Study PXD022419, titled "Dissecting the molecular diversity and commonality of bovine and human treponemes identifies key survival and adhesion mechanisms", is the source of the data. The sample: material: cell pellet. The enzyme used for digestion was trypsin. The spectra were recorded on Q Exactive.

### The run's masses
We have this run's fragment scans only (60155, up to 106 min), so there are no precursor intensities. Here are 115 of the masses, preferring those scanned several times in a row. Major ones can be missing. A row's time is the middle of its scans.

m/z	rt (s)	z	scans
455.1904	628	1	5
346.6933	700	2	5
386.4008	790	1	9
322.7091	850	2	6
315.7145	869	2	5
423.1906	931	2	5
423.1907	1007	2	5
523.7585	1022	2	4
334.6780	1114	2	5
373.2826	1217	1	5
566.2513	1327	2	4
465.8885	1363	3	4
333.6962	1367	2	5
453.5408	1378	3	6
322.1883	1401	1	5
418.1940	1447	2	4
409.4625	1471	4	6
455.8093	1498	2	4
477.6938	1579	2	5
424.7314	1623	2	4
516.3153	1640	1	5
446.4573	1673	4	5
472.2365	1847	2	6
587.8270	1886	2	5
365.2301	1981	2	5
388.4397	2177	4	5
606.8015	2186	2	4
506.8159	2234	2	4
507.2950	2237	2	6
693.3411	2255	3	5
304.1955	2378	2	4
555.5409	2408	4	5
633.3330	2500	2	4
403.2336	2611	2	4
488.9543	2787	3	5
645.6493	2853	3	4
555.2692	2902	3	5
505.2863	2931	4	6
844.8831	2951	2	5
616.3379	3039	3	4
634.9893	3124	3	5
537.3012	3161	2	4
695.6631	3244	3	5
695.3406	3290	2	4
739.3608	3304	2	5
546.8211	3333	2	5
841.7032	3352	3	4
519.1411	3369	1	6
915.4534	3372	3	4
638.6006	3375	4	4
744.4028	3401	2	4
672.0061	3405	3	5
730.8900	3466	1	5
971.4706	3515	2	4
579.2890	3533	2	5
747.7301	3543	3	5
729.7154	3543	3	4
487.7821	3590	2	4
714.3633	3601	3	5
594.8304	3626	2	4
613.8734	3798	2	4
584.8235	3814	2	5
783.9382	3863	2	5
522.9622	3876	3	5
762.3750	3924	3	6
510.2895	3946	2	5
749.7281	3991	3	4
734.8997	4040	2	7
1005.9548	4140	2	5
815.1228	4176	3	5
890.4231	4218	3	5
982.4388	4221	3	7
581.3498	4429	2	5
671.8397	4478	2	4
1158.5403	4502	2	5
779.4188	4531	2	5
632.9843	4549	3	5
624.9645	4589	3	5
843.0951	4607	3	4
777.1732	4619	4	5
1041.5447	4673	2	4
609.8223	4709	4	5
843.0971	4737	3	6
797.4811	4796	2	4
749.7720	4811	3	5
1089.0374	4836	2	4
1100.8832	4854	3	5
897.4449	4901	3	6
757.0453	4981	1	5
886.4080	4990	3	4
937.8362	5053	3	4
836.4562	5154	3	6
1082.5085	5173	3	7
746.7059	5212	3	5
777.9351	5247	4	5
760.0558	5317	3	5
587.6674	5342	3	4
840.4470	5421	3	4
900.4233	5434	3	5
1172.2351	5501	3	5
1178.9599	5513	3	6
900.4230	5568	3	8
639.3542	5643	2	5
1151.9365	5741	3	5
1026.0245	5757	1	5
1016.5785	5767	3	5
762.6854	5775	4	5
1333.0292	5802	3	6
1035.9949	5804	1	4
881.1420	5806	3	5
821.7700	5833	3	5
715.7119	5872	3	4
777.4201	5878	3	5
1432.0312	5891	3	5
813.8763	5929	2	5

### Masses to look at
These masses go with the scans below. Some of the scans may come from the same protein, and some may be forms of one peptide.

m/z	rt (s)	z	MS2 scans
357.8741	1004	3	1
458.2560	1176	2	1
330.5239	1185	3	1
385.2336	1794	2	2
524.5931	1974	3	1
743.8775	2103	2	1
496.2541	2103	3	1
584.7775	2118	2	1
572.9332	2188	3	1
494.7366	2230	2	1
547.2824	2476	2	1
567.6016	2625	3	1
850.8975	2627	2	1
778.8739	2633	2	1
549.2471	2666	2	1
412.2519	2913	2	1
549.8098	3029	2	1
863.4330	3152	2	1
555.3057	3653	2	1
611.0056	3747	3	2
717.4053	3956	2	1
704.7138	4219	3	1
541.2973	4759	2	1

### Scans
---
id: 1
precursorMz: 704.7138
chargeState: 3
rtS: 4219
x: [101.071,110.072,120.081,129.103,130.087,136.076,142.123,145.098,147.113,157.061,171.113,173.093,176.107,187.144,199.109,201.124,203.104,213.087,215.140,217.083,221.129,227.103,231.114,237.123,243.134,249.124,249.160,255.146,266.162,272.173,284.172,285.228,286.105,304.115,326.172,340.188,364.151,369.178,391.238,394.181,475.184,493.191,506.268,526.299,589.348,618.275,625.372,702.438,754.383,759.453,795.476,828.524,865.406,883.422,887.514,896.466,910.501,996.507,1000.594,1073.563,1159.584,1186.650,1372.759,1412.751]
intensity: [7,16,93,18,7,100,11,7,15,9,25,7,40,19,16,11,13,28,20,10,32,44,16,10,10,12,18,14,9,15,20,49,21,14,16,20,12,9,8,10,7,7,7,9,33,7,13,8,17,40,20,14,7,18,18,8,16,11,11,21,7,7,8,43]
Proposed peptides: {"GLLSSEIPEIYDGIVEIHK": "99%"}
From: Transcription termination/antitermination protein NusA (nusA, A0A0B7GWF1, Treponema phagedenis)
Peak identities:
110.072,H immonium
129.103,y1-H2O
130.087,y1-NH3
136.076,Y immonium
147.113,y1
171.113,b2
266.162,y2-H2O
284.172,y2
286.105,int(SSE-H2O)
304.115,int(SSE)
340.188,int(EIP)
526.299,y4
618.275,int(PEIYD)
625.372,y5
795.476,y7
910.501,y8
1073.563,y9
1186.650,y10
1412.751,y12
Probably mixed in: FTYLETFDMLK, 2+, precursor 704.35. Ions: b2 249.124, y3 391.238, y4 506.268, y6 754.383, y7 883.422, y8 996.507

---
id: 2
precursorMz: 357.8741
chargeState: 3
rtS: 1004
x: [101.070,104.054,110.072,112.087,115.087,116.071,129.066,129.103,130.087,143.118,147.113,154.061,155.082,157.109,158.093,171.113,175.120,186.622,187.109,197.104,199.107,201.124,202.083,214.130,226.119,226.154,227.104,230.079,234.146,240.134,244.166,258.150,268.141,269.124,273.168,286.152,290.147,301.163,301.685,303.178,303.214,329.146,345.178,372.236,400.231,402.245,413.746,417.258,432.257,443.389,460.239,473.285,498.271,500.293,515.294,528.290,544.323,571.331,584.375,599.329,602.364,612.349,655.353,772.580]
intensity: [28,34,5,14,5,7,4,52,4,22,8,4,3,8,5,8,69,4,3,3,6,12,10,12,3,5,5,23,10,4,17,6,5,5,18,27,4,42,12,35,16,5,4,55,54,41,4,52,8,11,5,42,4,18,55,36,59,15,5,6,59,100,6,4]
Proposed peptides: {"RGSVQAAVQR": "99%"}
From: Transcription termination/antitermination protein NusA (nusA, A0A0B7GWF1, Treponema phagedenis)
Peak identities:
112.087,R-NH3 immonium
157.109,y1-H2O
158.093,y1-NH3
175.120,y1
197.104,b2-NH3
214.130,b2
273.168,a3
286.152,y2-NH3
301.163,b3
303.178,y2
372.236,a4
400.231,b4
402.245,y3
473.285,y4
500.293,a5
528.290,b5
544.323,y5
571.331,a6
599.329,b6
655.353,y6-NH3

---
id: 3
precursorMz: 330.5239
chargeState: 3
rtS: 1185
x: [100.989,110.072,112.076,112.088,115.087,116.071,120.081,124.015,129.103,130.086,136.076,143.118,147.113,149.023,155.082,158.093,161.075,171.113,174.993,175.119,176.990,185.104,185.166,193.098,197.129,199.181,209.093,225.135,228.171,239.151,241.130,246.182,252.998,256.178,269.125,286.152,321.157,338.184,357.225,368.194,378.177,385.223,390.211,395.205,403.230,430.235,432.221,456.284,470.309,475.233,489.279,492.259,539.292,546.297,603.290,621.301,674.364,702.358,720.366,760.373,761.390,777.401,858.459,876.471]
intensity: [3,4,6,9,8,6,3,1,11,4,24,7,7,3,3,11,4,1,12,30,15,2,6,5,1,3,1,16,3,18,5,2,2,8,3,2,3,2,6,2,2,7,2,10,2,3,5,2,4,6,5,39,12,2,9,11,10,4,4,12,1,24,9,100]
Proposed peptides: {"IVREPGYR": "99%"}
From: Transcription termination/antitermination protein NusA (nusA, A0A0B7GWF1, Treponema phagedenis)
Peak identities:
112.088,R-NH3 immonium
136.076,Y immonium
155.082,int(PG)
158.093,y1-NH3
175.119,y1
185.166,a2
256.178,int(VR)
286.152,int(RE)
321.157,y2-NH3
338.184,y2
378.177,y3-NH3
385.223,int(VRE)
395.205,y3
475.233,y4-NH3
492.259,y4
603.290,y5-H2O
621.301,y5
760.373,y6-NH3
777.401,y6
858.459,y7-H2O
876.471,y7

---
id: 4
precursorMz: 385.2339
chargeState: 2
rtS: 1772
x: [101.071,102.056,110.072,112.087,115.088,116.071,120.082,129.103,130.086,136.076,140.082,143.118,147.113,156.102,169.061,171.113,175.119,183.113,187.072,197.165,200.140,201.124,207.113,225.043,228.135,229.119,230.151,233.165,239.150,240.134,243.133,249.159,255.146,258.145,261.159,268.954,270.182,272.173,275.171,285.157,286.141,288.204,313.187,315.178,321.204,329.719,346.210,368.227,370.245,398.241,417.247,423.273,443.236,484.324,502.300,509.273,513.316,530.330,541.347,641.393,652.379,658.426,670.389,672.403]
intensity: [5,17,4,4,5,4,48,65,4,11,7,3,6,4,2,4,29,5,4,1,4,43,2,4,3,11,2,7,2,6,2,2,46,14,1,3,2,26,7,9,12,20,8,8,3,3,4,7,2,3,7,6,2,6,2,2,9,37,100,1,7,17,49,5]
Proposed peptides: {"VEGVLPR": "98%"}
From: Transcription termination/antitermination protein NusA (nusA, A0A0B7GWF1, Treponema phagedenis)
Peak identities:
102.056,E immonium
112.087,R-NH3 immonium
169.061,int(EG-H2O)
175.119,y1
187.072,int(EG)
201.124,a2
229.119,b2
255.146,y2-NH3
258.145,a3
270.182,int(GVL)
272.173,y2
286.141,b3
368.227,y3-NH3
484.324,y4
541.347,y5
652.379,y6-H2O
670.389,y6

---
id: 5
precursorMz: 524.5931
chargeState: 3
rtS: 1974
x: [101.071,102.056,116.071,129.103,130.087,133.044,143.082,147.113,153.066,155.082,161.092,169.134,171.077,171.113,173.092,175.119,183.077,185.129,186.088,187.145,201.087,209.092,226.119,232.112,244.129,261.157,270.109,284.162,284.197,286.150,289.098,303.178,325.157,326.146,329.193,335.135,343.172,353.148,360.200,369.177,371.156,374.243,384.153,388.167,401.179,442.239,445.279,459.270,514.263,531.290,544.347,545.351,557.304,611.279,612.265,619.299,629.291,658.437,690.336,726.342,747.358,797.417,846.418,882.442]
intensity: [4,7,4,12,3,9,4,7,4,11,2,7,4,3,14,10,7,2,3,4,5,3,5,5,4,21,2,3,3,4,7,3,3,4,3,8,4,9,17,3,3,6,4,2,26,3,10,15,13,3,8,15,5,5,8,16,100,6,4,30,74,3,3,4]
Proposed peptides: {"REDIDPVGAC(cam)VGQR": "99%"}
From: Transcription termination/antitermination protein NusA (nusA, A0A0B7GWF1, Treponema phagedenis)
Peak identities:
101.071,Q immonium
102.056,E immonium
133.044,C(cam) immonium
175.119,y1
186.088,int(GQ)
286.150,b2
289.098,int(GAC(cam))
303.178,y2
343.172,y3-NH3
360.200,y3
369.177,int(DPVG)
384.153,b3-NH3
388.167,int(VGAC(cam))
401.179,b3
442.239,y4-NH3
459.270,y4
514.263,b4
611.279,b5-H2O
612.265,b5-NH3
619.299,y5
629.291,b5
690.336,y6
726.342,b6
747.358,y7
882.442,b8

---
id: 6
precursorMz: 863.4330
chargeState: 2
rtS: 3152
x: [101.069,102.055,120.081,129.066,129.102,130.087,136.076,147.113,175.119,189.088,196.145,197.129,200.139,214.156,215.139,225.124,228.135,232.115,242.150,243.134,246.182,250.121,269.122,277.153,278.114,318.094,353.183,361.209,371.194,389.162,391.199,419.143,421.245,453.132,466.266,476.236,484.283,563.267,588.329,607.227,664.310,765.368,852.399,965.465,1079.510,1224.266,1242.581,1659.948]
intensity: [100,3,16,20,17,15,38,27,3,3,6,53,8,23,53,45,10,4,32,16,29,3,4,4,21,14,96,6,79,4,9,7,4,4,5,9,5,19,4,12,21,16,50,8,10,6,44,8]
Proposed peptides: {"ELQIYNLSTTSDDVK": "99%"}
From: N-6 DNA methylase (FUT82_08430, A0A0B7H098, Treponema phagedenis)
Peak identities:
102.055,a1
129.102,y1-H2O
130.087,y1-NH3
136.076,Y immonium
147.113,y1
189.088,int(ST)
200.139,int(NL-CO)
214.156,int(LQ-CO)
215.139,a2
225.124,b2-H2O
228.135,int(NL)
242.150,int(LQ)
243.134,b2
246.182,y2
250.121,int(YN-CO)
277.153,int(IY)
278.114,int(YN)
318.094,int(SDD)
353.183,b3-H2O
361.209,y3
371.194,b3
391.199,int(IYN)
419.143,int(TSDD)
466.266,b4-H2O
476.236,y4
484.283,b4
563.267,y5
664.310,y6
765.368,y7
852.399,y8
965.465,y9
1079.510,y10
1242.581,y11

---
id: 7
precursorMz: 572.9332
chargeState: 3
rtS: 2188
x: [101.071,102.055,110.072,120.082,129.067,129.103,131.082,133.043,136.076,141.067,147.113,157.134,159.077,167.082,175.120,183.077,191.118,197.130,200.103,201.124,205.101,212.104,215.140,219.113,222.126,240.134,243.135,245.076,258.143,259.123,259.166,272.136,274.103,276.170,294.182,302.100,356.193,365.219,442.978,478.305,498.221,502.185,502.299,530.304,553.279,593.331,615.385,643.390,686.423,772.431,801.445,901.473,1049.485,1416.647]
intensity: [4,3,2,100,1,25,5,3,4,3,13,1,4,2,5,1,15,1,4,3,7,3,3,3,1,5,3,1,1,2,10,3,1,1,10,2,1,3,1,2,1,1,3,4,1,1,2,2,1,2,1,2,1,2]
Proposed peptides: {"FAQEKEM(ox)DEDLAFK": "90%"}
From: Transcription termination/antitermination protein NusA (nusA, A0A0B7GWF1, Treponema phagedenis)
Peak identities:
101.071,Q immonium
102.055,E immonium
120.082,F immonium
129.103,y1-H2O
147.113,y1
191.118,a2
200.103,int(AQ)
219.113,b2
240.134,int(EK-H2O)
245.076,int(DE)
258.143,int(EK)
276.170,y2-H2O
294.182,y2
365.219,y3
478.305,y4
593.331,y5
1049.485,y9-CH4SO
Probably mixed in: ASADDALNQIK, 2+, precursor 573.29. Ions: b2 159.077, y4 502.299, y5 615.385, y6 686.423, y7 801.445

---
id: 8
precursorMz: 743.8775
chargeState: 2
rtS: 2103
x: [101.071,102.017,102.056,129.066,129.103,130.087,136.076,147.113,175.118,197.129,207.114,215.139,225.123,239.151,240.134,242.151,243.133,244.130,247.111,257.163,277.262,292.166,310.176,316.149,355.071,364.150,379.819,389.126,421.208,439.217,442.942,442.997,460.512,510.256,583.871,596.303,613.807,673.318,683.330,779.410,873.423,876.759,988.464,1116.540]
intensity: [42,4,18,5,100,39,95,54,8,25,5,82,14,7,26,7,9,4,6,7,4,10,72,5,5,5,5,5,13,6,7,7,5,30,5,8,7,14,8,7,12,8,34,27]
Proposed peptides: {"ELQKDSLYAEYK": "99%"}
From: Transcription termination/antitermination protein NusA (nusA, A0A0B7GWF1, Treponema phagedenis)
Peak identities:
101.071,Q immonium
102.056,a1
129.103,y1-H2O
130.087,y1-NH3
136.076,Y immonium
147.113,y1
215.139,a2
225.123,b2-H2O
242.151,int(LQ)
243.133,b2
244.130,int(KD)
257.163,int(QK)
292.166,y2-H2O
310.176,y2
316.149,int(DSL)
364.150,int(YAE)
421.208,y3-H2O
439.217,y3
510.256,y4
596.303,b5-H2O
613.807,y10-H2O 2+
673.318,y5
683.330,b6-H2O
873.423,y7
988.464,y8
1116.540,y9

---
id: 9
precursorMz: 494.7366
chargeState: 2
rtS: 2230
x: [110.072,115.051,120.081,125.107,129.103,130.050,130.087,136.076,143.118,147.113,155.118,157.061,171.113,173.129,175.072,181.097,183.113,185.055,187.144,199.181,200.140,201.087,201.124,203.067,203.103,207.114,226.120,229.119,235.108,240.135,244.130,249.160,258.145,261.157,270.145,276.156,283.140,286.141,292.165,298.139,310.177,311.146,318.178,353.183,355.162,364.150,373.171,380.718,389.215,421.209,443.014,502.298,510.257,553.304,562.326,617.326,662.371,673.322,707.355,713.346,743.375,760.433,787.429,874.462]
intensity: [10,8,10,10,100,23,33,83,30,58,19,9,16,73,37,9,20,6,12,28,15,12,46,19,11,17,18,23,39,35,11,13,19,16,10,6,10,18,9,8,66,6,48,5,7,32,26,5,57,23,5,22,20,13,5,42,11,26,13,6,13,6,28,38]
Relative to scan 8, this peptide measures about 498.28 Da lighter. Shared peaks include that scan's y1, y2, y4 and y5.
Proposed peptides: {"DSLYAEYK": "99%"}
From: Transcription termination/antitermination protein NusA (nusA, A0A0B7GWF1, Treponema phagedenis)
Peak identities:
129.103,y1-H2O
130.087,y1-NH3
136.076,Y immonium
147.113,y1
175.072,a2
185.055,b2-H2O
203.067,b2
292.165,y2-H2O
298.139,b3-H2O
310.177,y2
364.150,int(YAE)
421.209,y3-H2O
510.257,y4
673.322,y5
Probably mixed in: LSGIDIAGNK, 2+, precursor 494.28. Ions: b2 201.124, b3 258.145, y2 261.157, y3 318.178, y4 389.215, y5 502.298, y6 617.326, y8 787.429, y9 874.462

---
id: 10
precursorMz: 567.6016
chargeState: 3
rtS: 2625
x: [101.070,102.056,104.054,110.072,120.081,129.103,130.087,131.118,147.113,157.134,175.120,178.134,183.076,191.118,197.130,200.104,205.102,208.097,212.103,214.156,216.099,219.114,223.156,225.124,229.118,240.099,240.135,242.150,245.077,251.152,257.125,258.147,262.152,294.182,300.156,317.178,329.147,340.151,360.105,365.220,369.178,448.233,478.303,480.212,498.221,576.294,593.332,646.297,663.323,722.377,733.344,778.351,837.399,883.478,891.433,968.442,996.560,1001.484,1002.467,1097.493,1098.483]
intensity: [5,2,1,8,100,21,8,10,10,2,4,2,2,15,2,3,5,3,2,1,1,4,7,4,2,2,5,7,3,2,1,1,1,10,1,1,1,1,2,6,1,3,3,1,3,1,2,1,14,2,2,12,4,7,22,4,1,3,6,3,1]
Against scan 7, this peptide measures about 15.99 Da lighter. The peaks in common include scan 7's b2, y1, y2, y3, y4 and y5.
Proposed peptides: {"FAQEKEMDEDLAFK": "99%"}
From: Transcription termination/antitermination protein NusA (nusA, A0A0B7GWF1, Treponema phagedenis)
Peak identities:
101.070,Q immonium
102.056,E immonium
104.054,M immonium
120.081,F immonium
129.103,y1-H2O
130.087,y1-NH3
147.113,y1
191.118,a2
200.104,int(AQ)
219.114,b2
229.118,int(DL)
240.135,int(EK-H2O)
245.077,int(DE)
258.147,int(EK)
294.182,y2
300.156,int(DLA)
329.147,int(AQE)
360.105,int(DED)
365.220,y3
478.303,y4
593.332,y5
722.377,y6
837.399,y7
968.442,y8
1097.493,y9
Probably mixed in: LQLDSQWSR, 2+, precursor 566.79. Ions: y1 175.120, b2 242.150, y2 262.152, y3 448.233, y4 576.294, y5 663.323, y6 778.351, y7 891.433

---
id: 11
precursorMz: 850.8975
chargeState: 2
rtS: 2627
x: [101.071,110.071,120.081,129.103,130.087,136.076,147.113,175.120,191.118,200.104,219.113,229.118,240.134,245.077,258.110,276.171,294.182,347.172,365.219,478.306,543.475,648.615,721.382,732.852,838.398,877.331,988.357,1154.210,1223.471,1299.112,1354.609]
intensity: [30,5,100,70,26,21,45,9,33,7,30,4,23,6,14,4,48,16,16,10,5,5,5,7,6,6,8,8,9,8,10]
Same neutral mass as scan 10, in a different charge state and at about the same time. Recurring here: scan 10's b2, y1, y2, y3 and y4.
Proposed peptides: {"FAQEKEMDEDLAFK": "90%"}
From: Transcription termination/antitermination protein NusA (nusA, A0A0B7GWF1, Treponema phagedenis)
Peak identities:
101.071,Q immonium
120.081,F immonium
129.103,y1-H2O
130.087,y1-NH3
147.113,y1
191.118,a2
200.104,int(AQ)
219.113,b2
229.118,int(DL)
245.077,int(DE)
258.110,int(QE)
276.171,y2-H2O
294.182,y2
347.172,b3
365.219,y3
478.306,y4

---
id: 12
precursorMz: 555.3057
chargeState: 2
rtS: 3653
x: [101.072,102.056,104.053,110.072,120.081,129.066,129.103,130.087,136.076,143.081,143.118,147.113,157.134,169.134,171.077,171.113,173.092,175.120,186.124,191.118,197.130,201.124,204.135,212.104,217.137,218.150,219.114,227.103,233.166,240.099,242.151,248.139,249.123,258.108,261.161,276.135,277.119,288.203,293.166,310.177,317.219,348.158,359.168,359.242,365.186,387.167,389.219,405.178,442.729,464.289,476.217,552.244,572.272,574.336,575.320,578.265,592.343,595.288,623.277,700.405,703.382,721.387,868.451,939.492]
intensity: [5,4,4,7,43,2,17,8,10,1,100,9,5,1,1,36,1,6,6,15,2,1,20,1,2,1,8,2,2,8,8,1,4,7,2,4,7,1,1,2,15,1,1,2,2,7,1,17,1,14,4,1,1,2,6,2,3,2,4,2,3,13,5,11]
Proposed peptides: {"GIAFEQFLGK": "99%"}
From: N-6 DNA methylase (FUT82_08430, A0A0B7H098, Treponema phagedenis)
Peak identities:
101.072,Q immonium
102.056,E immonium
120.081,F immonium
129.103,y1-H2O
130.087,y1-NH3
143.118,a2
147.113,y1
171.113,b2
186.124,y2-H2O
191.118,int(AF-CO)
204.135,y2
219.114,int(AF)
233.166,int(FL-CO)
240.099,int(EQ-H2O)
242.151,b3
248.139,int(QF-CO)
249.123,int(FE-CO)
258.108,int(EQ)
261.161,int(FL)
276.135,int(QF)
277.119,int(FE)
317.219,y3
348.158,int(AFE)
387.167,int(FEQ-H2O)
389.219,b4
405.178,int(FEQ)
464.289,y4
476.217,int(AFEQ)
552.244,int(FEQF)
575.320,y5-NH3
592.343,y5
703.382,y6-H2O
721.387,y6
868.451,y7
939.492,y8

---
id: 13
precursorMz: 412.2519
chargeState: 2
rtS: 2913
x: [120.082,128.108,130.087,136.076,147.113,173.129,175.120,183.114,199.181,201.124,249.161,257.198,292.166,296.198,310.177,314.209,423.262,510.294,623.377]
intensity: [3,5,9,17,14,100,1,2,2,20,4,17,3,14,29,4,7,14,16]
Proposed peptides: {"SLLSLYK": "90%"}
From: N-6 DNA methylase (FUT82_08430, A0A0B7H098, Treponema phagedenis)
Peak identities:
130.087,y1-NH3
136.076,Y immonium
147.113,y1
173.129,a2
183.114,b2-H2O
201.124,b2
292.166,y2-H2O
296.198,b3-H2O
310.177,y2
314.209,b3
423.262,y3
510.294,y4
623.377,y5

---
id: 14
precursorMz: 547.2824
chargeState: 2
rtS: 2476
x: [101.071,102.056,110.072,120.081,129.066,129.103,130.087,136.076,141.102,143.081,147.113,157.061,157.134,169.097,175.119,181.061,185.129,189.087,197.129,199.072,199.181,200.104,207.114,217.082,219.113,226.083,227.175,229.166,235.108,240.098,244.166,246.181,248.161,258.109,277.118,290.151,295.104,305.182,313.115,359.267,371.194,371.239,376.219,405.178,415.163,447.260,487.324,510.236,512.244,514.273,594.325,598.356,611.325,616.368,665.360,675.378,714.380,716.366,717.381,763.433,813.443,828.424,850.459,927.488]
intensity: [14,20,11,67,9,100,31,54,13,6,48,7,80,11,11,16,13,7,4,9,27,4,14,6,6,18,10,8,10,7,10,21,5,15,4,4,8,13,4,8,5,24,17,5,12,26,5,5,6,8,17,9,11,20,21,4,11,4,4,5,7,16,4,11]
Proposed peptides: {"ENSFEQIVK": "99%"}
From: N-6 DNA methylase (FUT82_08430, A0A0B7H098, Treponema phagedenis)
Peak identities:
101.071,Q immonium
102.056,a1
120.081,F immonium
129.103,y1-H2O
130.087,y1-NH3
147.113,y1
226.083,b2-H2O
244.166,y4 2+
246.181,y2
313.115,b3-H2O
359.267,y3
371.194,int(EQI)
405.178,int(FEQ)
487.324,y4
598.356,y5-H2O
616.368,y5
763.433,y6
850.459,y7
Probably mixed in: AIDTGKQVYAFAAGTK, 3+, precursor 547.63. Ions: b2 185.129, y2 248.161, y3 305.182, y4 376.219, y6 594.325, y7 665.360, b7 714.380, b8 813.443, y8 828.424, y9 927.488

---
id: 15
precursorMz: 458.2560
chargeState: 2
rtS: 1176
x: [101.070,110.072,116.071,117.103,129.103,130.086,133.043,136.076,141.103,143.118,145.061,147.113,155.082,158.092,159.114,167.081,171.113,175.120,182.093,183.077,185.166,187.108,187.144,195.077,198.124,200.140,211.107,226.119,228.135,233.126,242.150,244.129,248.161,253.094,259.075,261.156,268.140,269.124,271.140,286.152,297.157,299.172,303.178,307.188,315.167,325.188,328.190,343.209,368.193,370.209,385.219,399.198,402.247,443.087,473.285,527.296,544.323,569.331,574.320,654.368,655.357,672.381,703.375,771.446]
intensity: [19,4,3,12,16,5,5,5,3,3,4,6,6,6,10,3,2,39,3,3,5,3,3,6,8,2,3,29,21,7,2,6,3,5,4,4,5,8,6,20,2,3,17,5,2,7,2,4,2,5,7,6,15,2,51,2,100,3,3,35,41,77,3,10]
Against scan 2, this peptide measures about 156.10 Da lighter. Recurring here: that scan's y1, y2, y3, y4 and y5. Moved by the same mass: scan 2's b3 to 145.061 (b2 here), b4 to 244.129 (b3 here).
Proposed peptides: {"GSVQAAVQR": "99%"}
From: Transcription termination/antitermination protein NusA (nusA, A0A0B7GWF1, Treponema phagedenis)
Peak identities:
101.070,Q immonium
143.118,int(AV-CO)
145.061,b2
158.092,y1-NH3
159.114,int(SV-CO)
171.113,int(AV)
175.120,y1
187.108,int(SV)
200.140,int(VQ-CO)
226.119,b3-H2O
228.135,int(VQ)
242.150,int(AAV)
244.129,b3
271.140,int(QAA)
286.152,y2-NH3
297.157,int(SVQ-H2O)
299.172,int(VQA)
303.178,y2
315.167,int(SVQ)
370.209,int(VQAA)
385.219,y3-NH3
402.247,y3
473.285,y4
527.296,y5-NH3
544.323,y5
655.357,y6-NH3
672.381,y6
771.446,y7

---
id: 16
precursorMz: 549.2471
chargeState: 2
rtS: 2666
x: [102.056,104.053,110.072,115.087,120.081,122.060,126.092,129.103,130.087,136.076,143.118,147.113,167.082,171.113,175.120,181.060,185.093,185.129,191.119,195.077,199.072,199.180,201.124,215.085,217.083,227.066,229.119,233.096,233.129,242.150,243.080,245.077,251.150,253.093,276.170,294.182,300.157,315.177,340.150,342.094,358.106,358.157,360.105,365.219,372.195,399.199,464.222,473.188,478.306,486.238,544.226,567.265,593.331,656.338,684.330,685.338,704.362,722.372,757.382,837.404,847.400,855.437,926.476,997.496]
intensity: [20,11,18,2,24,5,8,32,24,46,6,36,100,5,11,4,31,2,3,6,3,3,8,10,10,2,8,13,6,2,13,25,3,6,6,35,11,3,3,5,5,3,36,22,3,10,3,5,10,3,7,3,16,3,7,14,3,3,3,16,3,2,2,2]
Relative to scan 11, this peptide measures about 603.30 Da lighter. Shared peaks include that scan's y1, y2, y3 and y4.
Proposed peptides: {"EMDEDLAFK": "99%"}
From: Transcription termination/antitermination protein NusA (nusA, A0A0B7GWF1, Treponema phagedenis)
Peak identities:
102.056,a1
104.053,M immonium
120.081,F immonium
129.103,y1-H2O
130.087,y1-NH3
147.113,y1
233.096,a2
243.080,b2-H2O
276.170,y2-H2O
294.182,y2
300.157,int(DLA)
342.094,int(DED-H2O)
358.106,b3-H2O
360.105,int(DED)
365.219,y3
473.188,int(DEDL)
478.306,y4
593.331,y5
704.362,y6-H2O
722.372,y6
837.404,y7

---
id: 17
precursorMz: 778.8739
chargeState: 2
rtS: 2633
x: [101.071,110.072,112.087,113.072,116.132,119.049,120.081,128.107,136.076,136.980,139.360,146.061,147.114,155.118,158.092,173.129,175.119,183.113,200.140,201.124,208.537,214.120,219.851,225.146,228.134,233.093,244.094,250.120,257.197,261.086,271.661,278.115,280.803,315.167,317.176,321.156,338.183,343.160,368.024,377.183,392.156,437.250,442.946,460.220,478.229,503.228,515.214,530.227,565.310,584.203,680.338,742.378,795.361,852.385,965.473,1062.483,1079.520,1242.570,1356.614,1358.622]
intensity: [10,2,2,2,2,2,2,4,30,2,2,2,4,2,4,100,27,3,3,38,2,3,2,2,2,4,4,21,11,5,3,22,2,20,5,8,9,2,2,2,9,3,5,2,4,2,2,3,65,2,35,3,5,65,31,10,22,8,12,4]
Proposed peptides: {"TVNYNLGDDGAVYR": "99%"}
From: N-6 DNA methylase (FUT82_08430, A0A0B7H098, Treponema phagedenis)
Peak identities:
112.087,R-NH3 immonium
136.076,Y immonium
158.092,y1-NH3
173.129,a2
175.119,y1
183.113,b2-H2O
200.140,int(NL-CO)
201.124,b2
214.120,int(VN)
228.134,int(NL)
244.094,int(DGA)
250.120,int(NY-CO)
278.115,int(NY)
315.167,b3
321.156,y2-NH3
338.183,y2
343.160,int(DGAV)
377.183,int(VNY)
392.156,int(NYN)
437.250,y3
460.220,b4-H2O
478.229,b4
565.310,y5
680.338,y6
795.361,y7
852.385,y8
965.473,y9
1062.483,y10-NH3
1079.520,y10
1242.570,y11
1356.614,y12

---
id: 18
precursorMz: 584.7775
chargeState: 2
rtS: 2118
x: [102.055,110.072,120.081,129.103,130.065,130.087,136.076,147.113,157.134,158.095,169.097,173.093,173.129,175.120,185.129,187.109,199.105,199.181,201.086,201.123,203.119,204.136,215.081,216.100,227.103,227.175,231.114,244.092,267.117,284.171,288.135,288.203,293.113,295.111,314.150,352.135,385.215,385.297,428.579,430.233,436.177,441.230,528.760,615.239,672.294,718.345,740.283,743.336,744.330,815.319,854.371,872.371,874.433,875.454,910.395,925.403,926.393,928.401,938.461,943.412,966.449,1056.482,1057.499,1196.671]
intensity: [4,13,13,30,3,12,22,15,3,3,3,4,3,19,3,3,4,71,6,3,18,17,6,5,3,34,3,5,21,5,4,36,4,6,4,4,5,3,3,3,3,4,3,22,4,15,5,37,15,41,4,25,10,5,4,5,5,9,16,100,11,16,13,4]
Proposed peptides: {"M(ox)FGVSNNDIR": "98%"}
From: Transcription termination/antitermination protein NusA (nusA, A0A0B7GWF1, Treponema phagedenis)
Peak identities:
120.081,F immonium
158.095,y1-NH3
175.120,y1
231.114,b2-CH4SO
267.117,a2
288.135,b3-CH4SO
288.203,y2
295.111,b2
352.135,b3
385.215,y3-H2O
718.345,y6
874.433,y8

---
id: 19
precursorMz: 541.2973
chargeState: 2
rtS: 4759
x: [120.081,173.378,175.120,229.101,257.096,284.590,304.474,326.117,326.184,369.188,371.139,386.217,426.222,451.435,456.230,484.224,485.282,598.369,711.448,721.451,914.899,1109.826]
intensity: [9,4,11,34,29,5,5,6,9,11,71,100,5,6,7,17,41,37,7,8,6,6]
Proposed peptides: {"C(pyrocam)LNLLVPGGR": "75%", "none of these": "25%"}
From: N-6 DNA methylase (FUT82_08430, A0A0B7H098, Treponema phagedenis), if the peptide is right
Peak identities:
175.120,y1
229.101,a2
257.096,b2
369.188,y4-NH3
371.139,b3
386.217,y4
456.230,a4
484.224,b4
485.282,y5
598.369,y6
711.448,y7

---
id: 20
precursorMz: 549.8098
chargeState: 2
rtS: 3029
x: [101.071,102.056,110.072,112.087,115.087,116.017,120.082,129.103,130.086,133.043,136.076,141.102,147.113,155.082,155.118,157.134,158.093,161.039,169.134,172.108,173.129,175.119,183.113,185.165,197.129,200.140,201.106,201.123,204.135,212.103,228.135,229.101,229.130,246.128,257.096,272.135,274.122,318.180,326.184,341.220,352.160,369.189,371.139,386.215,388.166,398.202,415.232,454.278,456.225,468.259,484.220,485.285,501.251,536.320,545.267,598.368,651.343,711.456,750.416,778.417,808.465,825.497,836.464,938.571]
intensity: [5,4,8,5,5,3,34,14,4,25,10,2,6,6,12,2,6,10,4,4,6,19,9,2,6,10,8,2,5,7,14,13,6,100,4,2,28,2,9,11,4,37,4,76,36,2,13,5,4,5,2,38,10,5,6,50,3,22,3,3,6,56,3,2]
Proposed peptides: {"C(cam)LNLLVPGGR": "99%"}
From: N-6 DNA methylase (FUT82_08430, A0A0B7H098, Treponema phagedenis)
Peak identities:
112.087,R-NH3 immonium
133.043,a1
155.082,int(PG)
158.093,y1-NH3
169.134,int(VP-CO)
175.119,y1
197.129,int(VP)
200.140,int(LN-CO)
212.103,int(PGG)
228.135,int(LN)
246.128,a2
272.135,y3-NH3
274.122,b2
341.220,int(LNL)
369.189,y4-NH3
371.139,b3-NH3
386.215,y4
388.166,b3
468.259,y5-NH3
484.220,b4-NH3
485.285,y5
501.251,b4
598.368,y6
711.456,y7
808.465,y8-NH3
825.497,y8

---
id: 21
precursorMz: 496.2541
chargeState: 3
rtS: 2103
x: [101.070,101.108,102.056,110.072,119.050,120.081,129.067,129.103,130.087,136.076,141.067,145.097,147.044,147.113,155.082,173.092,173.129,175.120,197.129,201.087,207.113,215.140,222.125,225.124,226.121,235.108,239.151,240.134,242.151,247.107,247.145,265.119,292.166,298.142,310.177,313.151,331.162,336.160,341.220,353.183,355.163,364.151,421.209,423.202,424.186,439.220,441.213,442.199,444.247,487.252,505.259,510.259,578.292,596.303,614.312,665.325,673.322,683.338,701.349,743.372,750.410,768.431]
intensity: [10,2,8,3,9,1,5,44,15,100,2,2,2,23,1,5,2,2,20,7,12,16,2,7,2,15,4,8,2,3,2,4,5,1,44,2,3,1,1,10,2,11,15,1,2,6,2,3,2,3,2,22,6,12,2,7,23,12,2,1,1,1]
Same neutral mass as scan 8, in a different charge state and at about the same time. The peaks in common include scan 8's y1, y2, y3, y4 and y5.
Proposed peptides: {"ELQKDSLYAEYK": "99%"}
From: Transcription termination/antitermination protein NusA (nusA, A0A0B7GWF1, Treponema phagedenis)
Peak identities:
101.108,K immonium
102.056,a1
129.103,y1-H2O
130.087,y1-NH3
136.076,Y immonium
147.113,y1
173.092,int(AE-CO)
201.087,int(AE)
207.113,int(YA-CO)
215.140,a2
225.124,b2-H2O
235.108,int(YA)
242.151,int(LQ)
292.166,y2-H2O
310.177,y2
313.151,int(KDS-H2O)
331.162,int(KDS)
353.183,b3-H2O
364.151,int(YAE)
421.209,y3-H2O
439.220,y3
444.247,int(KDSL)
510.259,y4
596.303,b5-H2O
614.312,b5
673.322,y5
683.338,b6-H2O
701.349,b6

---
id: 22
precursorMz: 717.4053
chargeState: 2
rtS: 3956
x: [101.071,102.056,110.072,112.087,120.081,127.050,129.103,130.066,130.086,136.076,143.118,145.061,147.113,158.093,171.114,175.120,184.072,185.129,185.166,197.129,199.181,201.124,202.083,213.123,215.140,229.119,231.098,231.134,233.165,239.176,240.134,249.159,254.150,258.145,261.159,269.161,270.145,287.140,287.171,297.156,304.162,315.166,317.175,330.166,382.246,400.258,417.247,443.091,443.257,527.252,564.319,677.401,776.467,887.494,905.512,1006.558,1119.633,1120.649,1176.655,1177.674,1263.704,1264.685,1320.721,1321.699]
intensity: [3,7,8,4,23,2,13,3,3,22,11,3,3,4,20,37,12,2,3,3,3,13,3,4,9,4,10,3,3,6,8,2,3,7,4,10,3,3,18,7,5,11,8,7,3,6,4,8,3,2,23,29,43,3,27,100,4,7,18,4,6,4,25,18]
Proposed peptides: {"IGSGLTEVLFIER": "99%"}
From: N-6 DNA methylase (FUT82_08430, A0A0B7H098, Treponema phagedenis)
Peak identities:
102.056,E immonium
112.087,R-NH3 immonium
120.081,F immonium
127.050,int(GS-H2O)
143.118,a2
145.061,int(GS)
158.093,y1-NH3
171.114,b2
175.120,y1
184.072,int(GSG-H2O)
197.129,int(LT-H2O)
201.124,int(EV-CO)
202.083,int(GSG)
215.140,int(LT)
229.119,int(EV)
231.098,int(TE)
233.165,int(LF-CO)
240.134,b3-H2O
258.145,b3
261.159,int(LF)
287.140,y2-NH3
287.171,a4
297.156,b4-H2O
304.162,y2
315.166,b4
330.166,int(TEV)
417.247,y3
564.319,y4
677.401,y5
776.467,y6
887.494,y7-H2O
905.512,y7
1006.558,y8
1119.633,y9
1176.655,y10
1263.704,y11
1320.721,y12

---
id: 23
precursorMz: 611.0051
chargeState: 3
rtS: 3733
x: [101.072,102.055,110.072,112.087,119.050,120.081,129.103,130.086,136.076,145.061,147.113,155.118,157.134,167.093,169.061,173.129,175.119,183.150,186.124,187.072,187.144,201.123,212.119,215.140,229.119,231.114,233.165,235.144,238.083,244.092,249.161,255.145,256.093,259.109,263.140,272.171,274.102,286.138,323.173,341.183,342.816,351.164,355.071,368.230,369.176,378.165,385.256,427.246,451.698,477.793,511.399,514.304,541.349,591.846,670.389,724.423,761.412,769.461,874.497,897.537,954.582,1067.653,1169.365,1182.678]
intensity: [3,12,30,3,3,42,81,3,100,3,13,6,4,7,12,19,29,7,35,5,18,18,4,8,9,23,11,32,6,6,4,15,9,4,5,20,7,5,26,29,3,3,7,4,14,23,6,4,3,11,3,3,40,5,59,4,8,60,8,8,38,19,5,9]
Relative to scan 4, the neutral mass is about 1061.54 Da heavier. Shared peaks include that scan's y1, y2, y5 and y6.
Proposed peptides: {"EGSIYVDLGKVEGVLPR": "99%"}
From: Transcription termination/antitermination protein NusA (nusA, A0A0B7GWF1, Treponema phagedenis)
Peak identities:
102.055,a1
112.087,R-NH3 immonium
136.076,Y immonium
145.061,int(GS)
169.061,b2-H2O
173.129,int(SI-CO)
175.119,y1
186.124,int(GK)
187.072,b2
201.123,int(SI)
229.119,int(DL)
235.144,int(YV-CO)
255.145,y2-NH3
256.093,b3-H2O
263.140,int(YV)
272.171,y2
274.102,b3
286.138,int(DLG)
368.230,y3-NH3
369.176,b4-H2O
378.165,int(YVD)
385.256,y3
477.793,y9 2+
541.349,y5
591.846,y11 2+
670.389,y6
769.461,y7
897.537,y8
954.582,y9
1067.653,y10
1182.678,y11

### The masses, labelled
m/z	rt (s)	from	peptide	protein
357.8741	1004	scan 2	RGSVQAAVQR	nusA
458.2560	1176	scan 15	GSVQAAVQR	nusA
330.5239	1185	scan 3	IVREPGYR	nusA
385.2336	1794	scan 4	VEGVLPR	nusA
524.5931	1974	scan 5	REDIDPVGAC(cam)VGQR	nusA
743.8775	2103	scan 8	ELQKDSLYAEYK	nusA
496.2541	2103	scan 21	ELQKDSLYAEYK	nusA
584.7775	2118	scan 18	M(ox)FGVSNNDIR	nusA
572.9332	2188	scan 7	FAQEKEM(ox)DEDLAFK	nusA
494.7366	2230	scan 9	DSLYAEYK	nusA
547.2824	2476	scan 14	ENSFEQIVK	N-6 DNA methylase (A0A0B7H098)
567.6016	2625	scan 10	FAQEKEMDEDLAFK	nusA
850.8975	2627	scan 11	FAQEKEMDEDLAFK	nusA
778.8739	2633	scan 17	TVNYNLGDDGAVYR	N-6 DNA methylase (A0A0B7H098)
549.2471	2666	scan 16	EMDEDLAFK	nusA
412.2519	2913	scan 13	SLLSLYK	N-6 DNA methylase (A0A0B7H098)
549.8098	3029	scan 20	C(cam)LNLLVPGGR	N-6 DNA methylase (A0A0B7H098)
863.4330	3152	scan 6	ELQIYNLSTTSDDVK	N-6 DNA methylase (A0A0B7H098)
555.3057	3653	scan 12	GIAFEQFLGK	N-6 DNA methylase (A0A0B7H098)
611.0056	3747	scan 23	EGSIYVDLGKVEGVLPR	nusA
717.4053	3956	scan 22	IGSGLTEVLFIER	N-6 DNA methylase (A0A0B7H098)
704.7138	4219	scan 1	GLLSSEIPEIYDGIVEIHK	nusA
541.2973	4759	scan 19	C(pyrocam)LNLLVPGGR (uncertain)	N-6 DNA methylase (A0A0B7H098), if the peptide is right

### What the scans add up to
- Scans 1, 2, 3, 4, 5, 7, 8, 9, 10, 11, 15, 16, 18, 21 and 23: 12 peptides of Transcription termination/antitermination protein NusA (nusA, A0A0B7GWF1, Treponema phagedenis). These scans cover residues 1-10, 12-25, 102-111, 118-129, 145-161, 205-231 and 240-253 of its 488 residues.
- Scans 6, 12, 13, 14, 17, 20 and 22: 7 peptides of N-6 DNA methylase (FUT82_08430, A0A0B7H098, Treponema phagedenis). These scans cover residues 270-303, 519-548 and 725-738 of its 757 residues. Scan 19 may belong here too.